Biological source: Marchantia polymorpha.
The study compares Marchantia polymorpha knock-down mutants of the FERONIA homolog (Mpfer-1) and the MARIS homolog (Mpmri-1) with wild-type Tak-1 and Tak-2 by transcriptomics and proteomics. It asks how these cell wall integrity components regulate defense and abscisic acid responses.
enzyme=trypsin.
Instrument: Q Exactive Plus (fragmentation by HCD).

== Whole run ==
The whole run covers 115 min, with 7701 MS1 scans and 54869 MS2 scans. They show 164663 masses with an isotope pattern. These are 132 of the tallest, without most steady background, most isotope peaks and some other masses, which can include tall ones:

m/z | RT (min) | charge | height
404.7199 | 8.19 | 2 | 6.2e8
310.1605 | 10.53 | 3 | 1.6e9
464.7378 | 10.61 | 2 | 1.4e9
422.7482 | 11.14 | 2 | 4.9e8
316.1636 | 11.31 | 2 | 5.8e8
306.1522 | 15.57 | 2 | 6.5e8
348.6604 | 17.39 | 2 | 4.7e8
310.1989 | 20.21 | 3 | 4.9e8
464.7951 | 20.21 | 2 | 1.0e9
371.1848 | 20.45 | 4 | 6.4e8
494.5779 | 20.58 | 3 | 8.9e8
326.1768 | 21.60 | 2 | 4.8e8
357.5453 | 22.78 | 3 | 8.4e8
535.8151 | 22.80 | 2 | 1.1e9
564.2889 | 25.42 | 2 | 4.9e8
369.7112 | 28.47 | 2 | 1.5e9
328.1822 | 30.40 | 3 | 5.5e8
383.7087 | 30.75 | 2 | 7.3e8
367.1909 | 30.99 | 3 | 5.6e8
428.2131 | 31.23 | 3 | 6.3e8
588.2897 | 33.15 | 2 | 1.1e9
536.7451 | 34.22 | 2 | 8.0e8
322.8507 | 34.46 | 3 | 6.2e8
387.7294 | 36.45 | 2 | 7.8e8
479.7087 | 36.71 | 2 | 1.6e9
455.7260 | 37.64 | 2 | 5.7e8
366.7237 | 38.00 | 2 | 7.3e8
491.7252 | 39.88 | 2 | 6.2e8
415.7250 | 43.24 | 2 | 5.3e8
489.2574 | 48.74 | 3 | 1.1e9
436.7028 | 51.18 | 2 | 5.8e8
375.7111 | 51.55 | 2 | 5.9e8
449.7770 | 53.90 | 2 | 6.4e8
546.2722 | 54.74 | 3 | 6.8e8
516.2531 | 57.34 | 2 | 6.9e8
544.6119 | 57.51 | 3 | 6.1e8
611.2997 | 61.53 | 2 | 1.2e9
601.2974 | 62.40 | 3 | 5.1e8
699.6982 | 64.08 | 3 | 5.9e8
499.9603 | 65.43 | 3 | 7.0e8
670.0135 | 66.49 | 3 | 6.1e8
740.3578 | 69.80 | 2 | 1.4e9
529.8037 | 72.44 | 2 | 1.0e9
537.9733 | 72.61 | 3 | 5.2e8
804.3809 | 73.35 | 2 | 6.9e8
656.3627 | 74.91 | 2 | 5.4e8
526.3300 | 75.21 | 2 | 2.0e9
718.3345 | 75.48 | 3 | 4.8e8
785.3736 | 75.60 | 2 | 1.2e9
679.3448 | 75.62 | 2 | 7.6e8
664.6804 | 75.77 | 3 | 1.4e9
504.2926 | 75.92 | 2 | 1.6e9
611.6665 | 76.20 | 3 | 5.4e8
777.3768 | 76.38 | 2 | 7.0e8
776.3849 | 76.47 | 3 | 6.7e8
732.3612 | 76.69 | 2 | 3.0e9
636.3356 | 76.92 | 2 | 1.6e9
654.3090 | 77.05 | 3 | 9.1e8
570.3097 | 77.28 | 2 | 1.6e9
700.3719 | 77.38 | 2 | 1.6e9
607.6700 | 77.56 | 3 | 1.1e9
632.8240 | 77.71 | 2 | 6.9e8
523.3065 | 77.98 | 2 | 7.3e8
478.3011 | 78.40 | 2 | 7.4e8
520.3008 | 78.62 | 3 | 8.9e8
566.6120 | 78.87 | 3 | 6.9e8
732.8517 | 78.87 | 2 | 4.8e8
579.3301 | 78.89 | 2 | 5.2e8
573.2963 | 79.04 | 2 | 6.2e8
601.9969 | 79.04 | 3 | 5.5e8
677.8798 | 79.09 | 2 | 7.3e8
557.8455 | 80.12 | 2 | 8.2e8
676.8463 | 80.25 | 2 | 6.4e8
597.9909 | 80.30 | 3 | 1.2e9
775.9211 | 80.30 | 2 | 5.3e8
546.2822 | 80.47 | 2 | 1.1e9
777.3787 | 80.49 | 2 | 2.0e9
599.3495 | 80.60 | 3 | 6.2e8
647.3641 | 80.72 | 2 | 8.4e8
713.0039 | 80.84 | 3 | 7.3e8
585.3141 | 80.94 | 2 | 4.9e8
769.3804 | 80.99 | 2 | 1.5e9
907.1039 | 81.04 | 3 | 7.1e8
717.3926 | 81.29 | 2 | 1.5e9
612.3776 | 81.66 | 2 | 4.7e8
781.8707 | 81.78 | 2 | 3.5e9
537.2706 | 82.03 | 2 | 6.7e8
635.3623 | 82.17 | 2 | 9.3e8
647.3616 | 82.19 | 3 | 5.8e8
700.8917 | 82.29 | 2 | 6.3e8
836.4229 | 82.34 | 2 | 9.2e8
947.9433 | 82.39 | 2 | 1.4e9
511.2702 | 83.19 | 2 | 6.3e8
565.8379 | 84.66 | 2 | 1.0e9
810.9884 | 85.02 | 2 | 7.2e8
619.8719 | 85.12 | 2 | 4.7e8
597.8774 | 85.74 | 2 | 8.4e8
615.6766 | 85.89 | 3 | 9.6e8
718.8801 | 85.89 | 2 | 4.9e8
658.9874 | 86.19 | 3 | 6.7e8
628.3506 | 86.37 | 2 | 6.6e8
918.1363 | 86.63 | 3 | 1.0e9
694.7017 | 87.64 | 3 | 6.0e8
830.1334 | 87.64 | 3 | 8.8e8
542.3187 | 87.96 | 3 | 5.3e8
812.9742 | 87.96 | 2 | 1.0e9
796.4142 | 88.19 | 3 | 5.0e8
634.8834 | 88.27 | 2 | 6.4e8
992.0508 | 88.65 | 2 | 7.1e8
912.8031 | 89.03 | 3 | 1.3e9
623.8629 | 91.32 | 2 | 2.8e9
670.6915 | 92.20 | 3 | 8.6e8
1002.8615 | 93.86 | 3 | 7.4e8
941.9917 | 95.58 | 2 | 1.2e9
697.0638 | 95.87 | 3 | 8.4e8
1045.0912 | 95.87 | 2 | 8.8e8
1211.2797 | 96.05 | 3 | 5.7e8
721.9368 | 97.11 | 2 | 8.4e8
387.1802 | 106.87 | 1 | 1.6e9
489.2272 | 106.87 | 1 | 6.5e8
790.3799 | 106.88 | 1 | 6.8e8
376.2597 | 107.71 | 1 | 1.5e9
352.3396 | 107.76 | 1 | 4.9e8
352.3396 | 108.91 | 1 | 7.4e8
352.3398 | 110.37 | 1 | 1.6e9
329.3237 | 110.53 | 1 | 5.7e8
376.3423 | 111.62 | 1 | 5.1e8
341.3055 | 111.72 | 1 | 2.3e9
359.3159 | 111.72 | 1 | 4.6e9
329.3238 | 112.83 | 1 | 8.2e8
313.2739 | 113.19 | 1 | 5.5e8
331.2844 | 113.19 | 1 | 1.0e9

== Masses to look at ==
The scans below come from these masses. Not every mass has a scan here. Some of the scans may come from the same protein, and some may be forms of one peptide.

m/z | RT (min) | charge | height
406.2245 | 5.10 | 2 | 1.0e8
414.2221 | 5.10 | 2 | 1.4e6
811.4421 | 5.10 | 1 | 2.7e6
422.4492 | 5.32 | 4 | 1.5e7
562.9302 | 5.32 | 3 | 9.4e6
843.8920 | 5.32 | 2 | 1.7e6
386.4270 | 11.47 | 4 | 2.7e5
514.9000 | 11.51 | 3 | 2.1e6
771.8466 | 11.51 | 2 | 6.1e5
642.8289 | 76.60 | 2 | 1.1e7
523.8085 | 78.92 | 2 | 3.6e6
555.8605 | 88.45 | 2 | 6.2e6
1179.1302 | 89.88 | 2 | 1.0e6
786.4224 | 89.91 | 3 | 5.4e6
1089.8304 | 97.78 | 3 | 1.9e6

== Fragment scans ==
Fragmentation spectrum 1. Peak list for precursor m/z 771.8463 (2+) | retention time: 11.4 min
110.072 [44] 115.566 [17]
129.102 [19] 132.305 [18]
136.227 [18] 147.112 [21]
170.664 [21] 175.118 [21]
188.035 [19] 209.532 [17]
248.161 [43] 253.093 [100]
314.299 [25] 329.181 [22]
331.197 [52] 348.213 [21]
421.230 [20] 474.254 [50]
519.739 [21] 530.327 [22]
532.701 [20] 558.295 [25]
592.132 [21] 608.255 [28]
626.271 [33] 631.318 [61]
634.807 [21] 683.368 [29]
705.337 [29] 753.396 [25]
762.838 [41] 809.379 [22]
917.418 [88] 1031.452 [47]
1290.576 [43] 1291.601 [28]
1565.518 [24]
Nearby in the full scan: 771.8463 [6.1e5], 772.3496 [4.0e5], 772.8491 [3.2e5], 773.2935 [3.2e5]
Peak assignments:
147.112	y1+ +K
248.161	y2+ +T
474.254	y4+ +PE
705.337	y7+ +GSS
917.418	y9+ +PD
1031.452	y10+ +N
1290.576	y12+ +MK
253.093	b2+ +HD
626.271	b5+ +MKN
129.102	y1-H2O+
608.255	b5-H2O+
762.838	prec-H2O++
110.072	imm(H)
Call: HDMKNPDGSSPETK (prob. 99%)
Protein: BTB domain-containing protein (Mp_1g17760, A0AAF6ARB1)

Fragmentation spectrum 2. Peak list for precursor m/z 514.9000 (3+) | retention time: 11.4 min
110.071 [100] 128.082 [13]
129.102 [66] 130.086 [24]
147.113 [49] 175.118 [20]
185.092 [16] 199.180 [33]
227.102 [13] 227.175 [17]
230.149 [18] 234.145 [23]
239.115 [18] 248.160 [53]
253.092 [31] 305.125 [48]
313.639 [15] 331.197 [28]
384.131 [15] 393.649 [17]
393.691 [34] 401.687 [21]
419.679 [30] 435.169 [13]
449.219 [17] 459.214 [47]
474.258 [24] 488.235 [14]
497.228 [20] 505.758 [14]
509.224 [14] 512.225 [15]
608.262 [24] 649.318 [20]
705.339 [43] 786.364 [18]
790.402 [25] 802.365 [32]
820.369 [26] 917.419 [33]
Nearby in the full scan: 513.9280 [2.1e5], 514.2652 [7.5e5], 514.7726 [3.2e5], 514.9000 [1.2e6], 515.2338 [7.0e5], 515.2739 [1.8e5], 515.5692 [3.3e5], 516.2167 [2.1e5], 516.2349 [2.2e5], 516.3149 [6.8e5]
The same neutral mass as scan 1, in a different charge state and at about the same time. The peaks in common include that scan's b2+, y1+, y2+, y4+, y7+ and y9+.
Peak assignments:
147.113	y1+ +K
248.160	y2+ +T
474.258	y4+ +PE
705.339	y7+ +GSS
820.369	y8+ +D
917.419	y9+ +P
459.214	y9++
253.092	b2+ +HD
384.131	b3+ +M
512.225	b4+ +K
313.639	b5++ +N
419.679	b7++ +PD
129.102	y1-H2O+
130.086	y1-NH3+
230.149	y2-H2O+
608.262	b5-H2O+
305.125	b5-NH3++
509.224	prec-NH3+++
185.092	internal-SP
227.102	internal-PE
110.071	imm(H)
Call: HDMKNPDGSSPETK (prob. 99%)
Protein: BTB domain-containing protein (Mp_1g17760, A0AAF6ARB1)

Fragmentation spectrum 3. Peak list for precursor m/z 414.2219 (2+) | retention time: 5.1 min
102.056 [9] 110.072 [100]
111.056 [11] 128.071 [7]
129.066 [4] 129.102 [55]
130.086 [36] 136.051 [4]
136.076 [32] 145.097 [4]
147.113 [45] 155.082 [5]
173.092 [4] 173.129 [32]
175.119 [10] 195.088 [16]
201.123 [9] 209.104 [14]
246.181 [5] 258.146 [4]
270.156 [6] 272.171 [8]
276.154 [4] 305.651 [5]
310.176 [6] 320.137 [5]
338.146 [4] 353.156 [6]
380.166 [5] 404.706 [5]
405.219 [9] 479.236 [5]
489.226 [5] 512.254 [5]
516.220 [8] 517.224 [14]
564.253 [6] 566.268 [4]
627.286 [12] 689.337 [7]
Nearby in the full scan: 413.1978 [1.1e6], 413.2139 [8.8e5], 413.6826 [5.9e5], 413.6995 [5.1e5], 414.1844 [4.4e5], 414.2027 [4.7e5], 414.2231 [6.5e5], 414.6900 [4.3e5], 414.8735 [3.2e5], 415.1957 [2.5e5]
Peak assignments: none made
Call: unassigned

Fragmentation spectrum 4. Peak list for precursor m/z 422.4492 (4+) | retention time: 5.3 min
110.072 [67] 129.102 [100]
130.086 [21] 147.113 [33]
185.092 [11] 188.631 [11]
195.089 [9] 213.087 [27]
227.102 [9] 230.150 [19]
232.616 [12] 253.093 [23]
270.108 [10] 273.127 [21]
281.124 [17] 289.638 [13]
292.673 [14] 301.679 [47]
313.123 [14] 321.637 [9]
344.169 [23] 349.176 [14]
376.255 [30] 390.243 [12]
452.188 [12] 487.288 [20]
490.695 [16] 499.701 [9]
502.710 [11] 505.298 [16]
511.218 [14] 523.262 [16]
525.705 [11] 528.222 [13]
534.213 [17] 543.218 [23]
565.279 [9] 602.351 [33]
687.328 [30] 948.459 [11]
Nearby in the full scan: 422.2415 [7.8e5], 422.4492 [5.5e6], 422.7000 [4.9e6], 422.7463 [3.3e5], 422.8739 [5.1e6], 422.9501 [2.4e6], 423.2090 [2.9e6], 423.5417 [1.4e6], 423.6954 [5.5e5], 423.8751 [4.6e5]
Relative to scan 2, this peptide measures about 144.09 Da heavier. Shared peaks include that scan's b2+ and y1+. Moved by the same mass: scan 2's b3+ to 528.222 (b4+ here).
Peak assignments:
147.113	y1+ +K
376.255	y3+ +TK
188.631	y3++
505.298	y4+ +E
602.351	y5+ +P
301.679	y5++
948.459	y9+
523.262	y10++ +P
349.176	y10+++
253.093	b2+ +HD
528.222	b4+ +M[Oxidation]K
321.637	b5++ +N
499.701	b9++
543.218	b10++ +S
129.102	y1-H2O+
130.086	y1-NH3+
487.288	y4-H2O+
292.673	y5-H2O++
313.123	b5-NH3++
490.695	b9-H2O++
534.213	b10-H2O++
185.092	internal-SP
213.087	internal-PD
227.102	internal-PE
230.150	internal-TK
270.108	internal-PDG
110.072	imm(H)
Call: HDM[Oxidation]KNPDGSSPETKK (prob. 99%)
Protein: BTB domain-containing protein (Mp_1g17760, A0AAF6ARB1)

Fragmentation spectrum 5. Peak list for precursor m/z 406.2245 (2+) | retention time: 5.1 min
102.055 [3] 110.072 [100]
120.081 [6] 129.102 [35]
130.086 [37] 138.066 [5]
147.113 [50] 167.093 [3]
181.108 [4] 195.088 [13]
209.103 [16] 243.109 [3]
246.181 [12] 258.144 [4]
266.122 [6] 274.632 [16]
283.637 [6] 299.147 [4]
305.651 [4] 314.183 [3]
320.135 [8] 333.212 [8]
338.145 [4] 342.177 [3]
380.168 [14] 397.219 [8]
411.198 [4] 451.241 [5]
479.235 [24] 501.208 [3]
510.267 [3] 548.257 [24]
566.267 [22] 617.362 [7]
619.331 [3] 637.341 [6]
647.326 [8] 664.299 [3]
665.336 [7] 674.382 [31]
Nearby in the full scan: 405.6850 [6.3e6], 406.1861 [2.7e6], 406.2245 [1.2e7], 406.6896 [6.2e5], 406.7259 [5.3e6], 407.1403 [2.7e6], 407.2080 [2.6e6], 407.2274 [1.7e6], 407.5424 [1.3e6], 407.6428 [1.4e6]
Peak assignments:
147.113	y1+ +K
246.181	y2+ +V
333.212	y3+ +S
617.362	y6+ +ANV
674.382	y7+ +G
195.088	b2+ +HG
266.122	b3+ +A
380.168	b4+ +N
479.235	b5+ +V
566.267	b6+ +S
283.637	b6++
665.336	b7+ +V
129.102	y1-H2O+
130.086	y1-NH3+
548.257	b6-H2O+
274.632	b6-H2O++
647.326	b7-H2O+
167.093	a2+
451.241	a5+
637.341	a7+
397.219	prec-H2O++
243.109	internal-GAN
342.177	internal-GANV
110.072	imm(H)
Call: HGANVSVK (prob. 99%)
Protein: BTB domain-containing protein (Mp_1g17760, A0AAF6ARB1)

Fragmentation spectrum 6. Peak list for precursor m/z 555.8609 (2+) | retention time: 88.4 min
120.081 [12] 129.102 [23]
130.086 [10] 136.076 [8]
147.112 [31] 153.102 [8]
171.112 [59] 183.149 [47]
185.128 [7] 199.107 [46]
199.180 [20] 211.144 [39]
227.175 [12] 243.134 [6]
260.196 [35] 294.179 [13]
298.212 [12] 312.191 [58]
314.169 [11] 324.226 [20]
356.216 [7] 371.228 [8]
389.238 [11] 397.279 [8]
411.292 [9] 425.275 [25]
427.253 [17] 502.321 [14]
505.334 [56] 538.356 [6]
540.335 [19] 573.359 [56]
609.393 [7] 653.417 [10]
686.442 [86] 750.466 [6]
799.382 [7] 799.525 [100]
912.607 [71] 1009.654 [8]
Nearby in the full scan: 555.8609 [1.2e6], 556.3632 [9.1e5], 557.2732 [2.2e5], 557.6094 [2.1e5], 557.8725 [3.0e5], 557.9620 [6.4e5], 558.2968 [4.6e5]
Peak assignments:
147.112	y1+ +K
260.196	y2+ +L
389.238	y3+ +E
502.321	y4+ +L
573.359	y5+ +A
686.442	y6+ +I
799.525	y7+ +L
912.607	y8+ +L
1009.654	y9+ +P
505.334	y9++
199.107	b2+ +TP
312.191	b3+ +L
425.275	b4+ +L
538.356	b5+ +I
609.393	b6+ +A
129.102	y1-H2O+
130.086	y1-NH3+
371.228	y3-H2O+
294.179	b3-H2O+
171.112	a2+
397.279	a4+
183.149	internal-PL-CO
185.128	internal-IA
199.180	internal-LL-CO
211.144	internal-PL
227.175	internal-LL
243.134	internal-LE
298.212	internal-LIA
314.169	internal-ALE
324.226	internal-PLL
356.216	internal-LEL
411.292	internal-LLIA
427.253	internal-IALE
Call: TPLLIALELK (prob. 99%)
Protein: BTB domain-containing protein (Mp_1g17760, A0AAF6ARB1)

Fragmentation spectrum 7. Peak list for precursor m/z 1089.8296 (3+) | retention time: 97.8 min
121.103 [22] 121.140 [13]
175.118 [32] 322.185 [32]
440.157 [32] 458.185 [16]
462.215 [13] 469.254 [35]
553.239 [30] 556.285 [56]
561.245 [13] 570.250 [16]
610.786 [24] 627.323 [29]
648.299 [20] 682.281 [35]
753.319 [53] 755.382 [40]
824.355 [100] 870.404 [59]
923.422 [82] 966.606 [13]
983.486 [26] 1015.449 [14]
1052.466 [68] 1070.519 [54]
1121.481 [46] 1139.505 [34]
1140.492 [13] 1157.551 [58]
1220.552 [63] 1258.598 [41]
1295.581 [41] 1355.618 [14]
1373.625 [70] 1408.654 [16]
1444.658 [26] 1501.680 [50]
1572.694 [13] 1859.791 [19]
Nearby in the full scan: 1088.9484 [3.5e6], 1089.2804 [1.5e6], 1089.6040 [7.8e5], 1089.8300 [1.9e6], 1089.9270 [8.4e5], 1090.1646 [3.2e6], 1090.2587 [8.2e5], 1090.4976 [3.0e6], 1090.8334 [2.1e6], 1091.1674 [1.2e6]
Peak assignments:
175.118	y1+ +R
322.185	y2+ +F
469.254	y3+ +F
556.285	y4+ +S
627.323	y5+ +A
755.382	y6+ +Q
870.404	y7+ +D
983.486	y8+ +L
1070.519	y9+ +S
1157.551	y10+ +S
1258.598	y11+ +T
1373.625	y12+ +D
1444.658	y13+ +A
1501.680	y14+ +G
1859.791	y18+
1015.449	y20++ +GL
440.157	b3+ +[Acetyl]-MEH
553.239	b4+ +I
682.281	b5+ +E
753.319	b6+ +A
824.355	b7+ +A
923.422	b8+ +V
462.215	b8++
1052.466	b9+ +E
1139.505	b10+ +S
570.250	b10++
1295.581	b12+ +VG
648.299	b12++
1355.618	y12-H2O+
1121.481	b10-H2O+
561.245	b10-H2O++
1220.552	b11-H2O+
610.786	b11-H2O++
Call: [Acetyl]-MEHIEAAVESVGLGDDAGADTSSLDQASFFR (prob. 99%)
Protein: BTB domain-containing protein (Mp_1g17760, A0AAF6ARB1)

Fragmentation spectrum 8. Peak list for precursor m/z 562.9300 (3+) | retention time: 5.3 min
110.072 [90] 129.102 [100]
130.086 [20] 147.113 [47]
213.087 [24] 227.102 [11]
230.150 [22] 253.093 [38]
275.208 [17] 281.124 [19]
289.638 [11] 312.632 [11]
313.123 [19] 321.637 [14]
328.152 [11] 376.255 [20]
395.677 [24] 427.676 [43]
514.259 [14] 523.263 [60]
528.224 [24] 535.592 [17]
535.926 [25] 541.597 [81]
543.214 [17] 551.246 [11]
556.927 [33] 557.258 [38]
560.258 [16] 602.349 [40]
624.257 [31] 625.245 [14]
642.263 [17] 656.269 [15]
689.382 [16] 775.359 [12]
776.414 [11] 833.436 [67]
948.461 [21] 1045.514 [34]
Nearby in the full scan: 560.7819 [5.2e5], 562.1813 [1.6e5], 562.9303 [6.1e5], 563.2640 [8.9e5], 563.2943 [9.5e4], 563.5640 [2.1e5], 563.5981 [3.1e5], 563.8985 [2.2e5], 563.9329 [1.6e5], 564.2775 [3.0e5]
The same neutral mass as scan 4, in a different charge state and at about the same time. Recurring here: that scan's b4+, b5++, b10++, y1+, y3+, y5+, y9+ and y10++.
Peak assignments:
147.113	y1+ +K
275.208	y2+ +K
376.255	y3+ +T
602.349	y5+ +PE
689.382	y6+ +S
776.414	y7+ +S
833.436	y8+ +G
948.461	y9+ +D
1045.514	y10+ +P
523.263	y10++
775.359	y14++
253.093	b2+ +HD
528.224	b4+ +M[Oxidation]K
642.263	b5+ +N
321.637	b5++
427.676	b7++ +PD
543.214	b10++ +GSS
656.269	b12++ +PE
129.102	y1-H2O+
130.086	y1-NH3+
514.259	y10-H2O++
624.257	b5-H2O+
625.245	b5-NH3+
312.632	b5-H2O++
313.123	b5-NH3++
541.597	prec-CH4SO+++
556.927	prec-H2O+++
557.258	prec-NH3+++
213.087	internal-PD
227.102	internal-PE
230.150	internal-TK
328.152	internal-PET
110.072	imm(H)
Call: HDM[Oxidation]KNPDGSSPETKK (prob. 99%)
Protein: BTB domain-containing protein (Mp_1g17760, A0AAF6ARB1)

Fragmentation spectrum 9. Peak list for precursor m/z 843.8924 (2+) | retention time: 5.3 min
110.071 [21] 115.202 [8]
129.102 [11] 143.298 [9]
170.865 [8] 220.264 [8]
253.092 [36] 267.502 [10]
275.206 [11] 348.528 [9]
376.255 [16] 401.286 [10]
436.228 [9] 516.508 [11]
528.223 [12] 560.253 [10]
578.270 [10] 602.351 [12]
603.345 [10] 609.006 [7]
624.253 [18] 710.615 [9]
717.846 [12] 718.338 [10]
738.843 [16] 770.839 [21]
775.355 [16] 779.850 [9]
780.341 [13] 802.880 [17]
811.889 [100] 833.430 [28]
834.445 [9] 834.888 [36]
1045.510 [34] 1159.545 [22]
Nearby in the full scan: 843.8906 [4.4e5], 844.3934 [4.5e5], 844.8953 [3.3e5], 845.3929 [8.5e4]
The same neutral mass as scan 8, at another charge and at about the same time. The peaks in common include scan 8's b2+, b4+, y2+, y3+, y5+, y8+, y10+ and y14++.
Peak assignments:
275.206	y2+ +KK
376.255	y3+ +T
602.351	y5+ +PE
833.430	y8+ +GSS
1045.510	y10+ +PD
1159.545	y11+ +N
717.846	y13++ +M[Oxidation]K
775.355	y14++ +D
253.092	b2+ +HD
528.223	b4+ +M[Oxidation]K
770.839	b14++
129.102	y1-H2O+
578.270	b5-CH4SO+
624.253	b5-H2O+
811.889	prec-CH4SO++
834.888	prec-H2O++
110.071	imm(H)
Call: HDM[Oxidation]KNPDGSSPETKK (prob. 99%)
Protein: BTB domain-containing protein (Mp_1g17760, A0AAF6ARB1)

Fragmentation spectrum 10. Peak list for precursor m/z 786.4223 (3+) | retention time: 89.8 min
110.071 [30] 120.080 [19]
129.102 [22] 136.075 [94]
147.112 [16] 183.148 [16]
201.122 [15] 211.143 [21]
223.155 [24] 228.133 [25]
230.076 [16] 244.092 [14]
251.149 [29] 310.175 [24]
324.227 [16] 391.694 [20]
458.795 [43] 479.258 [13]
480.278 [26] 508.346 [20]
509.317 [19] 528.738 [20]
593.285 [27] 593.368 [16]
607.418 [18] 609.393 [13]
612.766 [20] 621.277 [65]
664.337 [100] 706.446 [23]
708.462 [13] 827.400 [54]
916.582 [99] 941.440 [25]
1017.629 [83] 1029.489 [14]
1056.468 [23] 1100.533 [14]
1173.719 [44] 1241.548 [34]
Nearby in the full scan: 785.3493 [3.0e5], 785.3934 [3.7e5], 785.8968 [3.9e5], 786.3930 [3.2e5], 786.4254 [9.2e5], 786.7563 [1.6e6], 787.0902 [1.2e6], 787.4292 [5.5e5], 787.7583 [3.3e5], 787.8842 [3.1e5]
Peak assignments:
147.112	y1+ +K
310.175	y2+ +Y
480.278	y4+ +AV
593.368	y5+ +L
706.446	y6+ +I
916.582	y8+ +PL
458.795	y8++
1017.629	y9+ +T
509.317	y9++
1173.719	y11+ +GV
251.149	b2+ +HI
479.258	b4+ +DL
664.337	b6+ +NA
827.400	b7+ +Y
941.440	b8+ +N
1056.468	b9+ +D
528.738	b9++
1241.548	b11+ +QG
621.277	b11++
129.102	y1-H2O+
612.766	b11-NH3++
223.155	a2+
183.148	internal-PL-CO
201.122	internal-VT
211.143	internal-PL
228.133	internal-LN
230.076	internal-ND
244.092	internal-DQ
324.227	internal-PLI
508.346	internal-PLILA
607.418	internal-PLILAV
110.071	imm(H)
136.075	imm(Y)
Call: HIDLNAYNDQGVTPLILAVYK (prob. 99%)
Protein: BTB domain-containing protein (Mp_1g17760, A0AAF6ARB1)

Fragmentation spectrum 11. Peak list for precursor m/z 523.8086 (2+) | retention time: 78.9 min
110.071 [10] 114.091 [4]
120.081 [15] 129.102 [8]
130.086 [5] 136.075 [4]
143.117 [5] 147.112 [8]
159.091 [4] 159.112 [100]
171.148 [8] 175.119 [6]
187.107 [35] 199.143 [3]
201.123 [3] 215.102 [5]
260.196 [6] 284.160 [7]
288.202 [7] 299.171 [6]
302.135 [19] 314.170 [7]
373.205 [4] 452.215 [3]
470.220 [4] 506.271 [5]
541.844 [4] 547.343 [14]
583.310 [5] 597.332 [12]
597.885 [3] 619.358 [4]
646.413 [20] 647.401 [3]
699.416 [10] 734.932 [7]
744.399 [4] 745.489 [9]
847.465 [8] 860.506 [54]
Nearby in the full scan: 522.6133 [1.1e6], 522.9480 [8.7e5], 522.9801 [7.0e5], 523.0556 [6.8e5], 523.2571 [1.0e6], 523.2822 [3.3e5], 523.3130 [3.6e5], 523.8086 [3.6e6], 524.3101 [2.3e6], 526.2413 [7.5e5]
Peak assignments:
147.112	y1+ +K
260.196	y2+ +L
547.343	y5+ +SSL
646.413	y6+ +V
860.506	y8+ +DV
187.107	b2+ +SV
302.135	b3+ +D
129.102	y1-H2O+
130.086	y1-NH3+
159.112	a2+
201.123	internal-SL
215.102	internal-VD
373.205	internal-VVSS
Call: SVDVVSSLLK (prob. 99%)
Protein: BTB domain-containing protein (Mp_1g17760, A0AAF6ARB1)
Further peaks fit a co-eluting peptide: VVDLLAPYR, 2+, precursor 523.31. Ions: y1+ 175.119, b2+ 199.143, b3+ 314.170, y4+ 506.271, y5+ 619.358, y7+ 847.465

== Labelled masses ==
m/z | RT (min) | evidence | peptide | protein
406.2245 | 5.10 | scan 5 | HGANVSVK | BTB domain-containing protein (A0AAF6ARB1)
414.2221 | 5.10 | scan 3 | unassigned | -
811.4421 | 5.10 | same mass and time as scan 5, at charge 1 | HGANVSVK | BTB domain-containing protein (A0AAF6ARB1)
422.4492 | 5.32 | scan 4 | HDM[Oxidation]KNPDGSSPETKK | BTB domain-containing protein (A0AAF6ARB1)
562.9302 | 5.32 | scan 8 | HDM[Oxidation]KNPDGSSPETKK | BTB domain-containing protein (A0AAF6ARB1)
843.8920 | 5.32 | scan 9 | HDM[Oxidation]KNPDGSSPETKK | BTB domain-containing protein (A0AAF6ARB1)
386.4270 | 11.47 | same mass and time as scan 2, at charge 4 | HDMKNPDGSSPETK | BTB domain-containing protein (A0AAF6ARB1)
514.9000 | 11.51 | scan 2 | HDMKNPDGSSPETK | BTB domain-containing protein (A0AAF6ARB1)
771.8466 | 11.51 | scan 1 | HDMKNPDGSSPETK | BTB domain-containing protein (A0AAF6ARB1)
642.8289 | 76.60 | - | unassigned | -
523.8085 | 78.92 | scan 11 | SVDVVSSLLK | BTB domain-containing protein (A0AAF6ARB1)
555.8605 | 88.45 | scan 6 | TPLLIALELK | BTB domain-containing protein (A0AAF6ARB1)
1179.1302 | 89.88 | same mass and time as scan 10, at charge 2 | HIDLNAYNDQGVTPLILAVYK | BTB domain-containing protein (A0AAF6ARB1)
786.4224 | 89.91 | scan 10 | HIDLNAYNDQGVTPLILAVYK | BTB domain-containing protein (A0AAF6ARB1)
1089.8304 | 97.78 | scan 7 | [Acetyl]-MEHIEAAVESVGLGDDAGADTSSLDQASFFR | BTB domain-containing protein (A0AAF6ARB1)

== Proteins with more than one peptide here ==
- Scans 1, 2, 4, 5, 6, 7, 8, 9, 10 and 11: 7 peptides of BTB domain-containing protein (Mp_1g17760, A0AAF6ARB1). These scans cover residues 1-31, 50-70, 76-93, 108-122 and 129-138 of its 355 residues.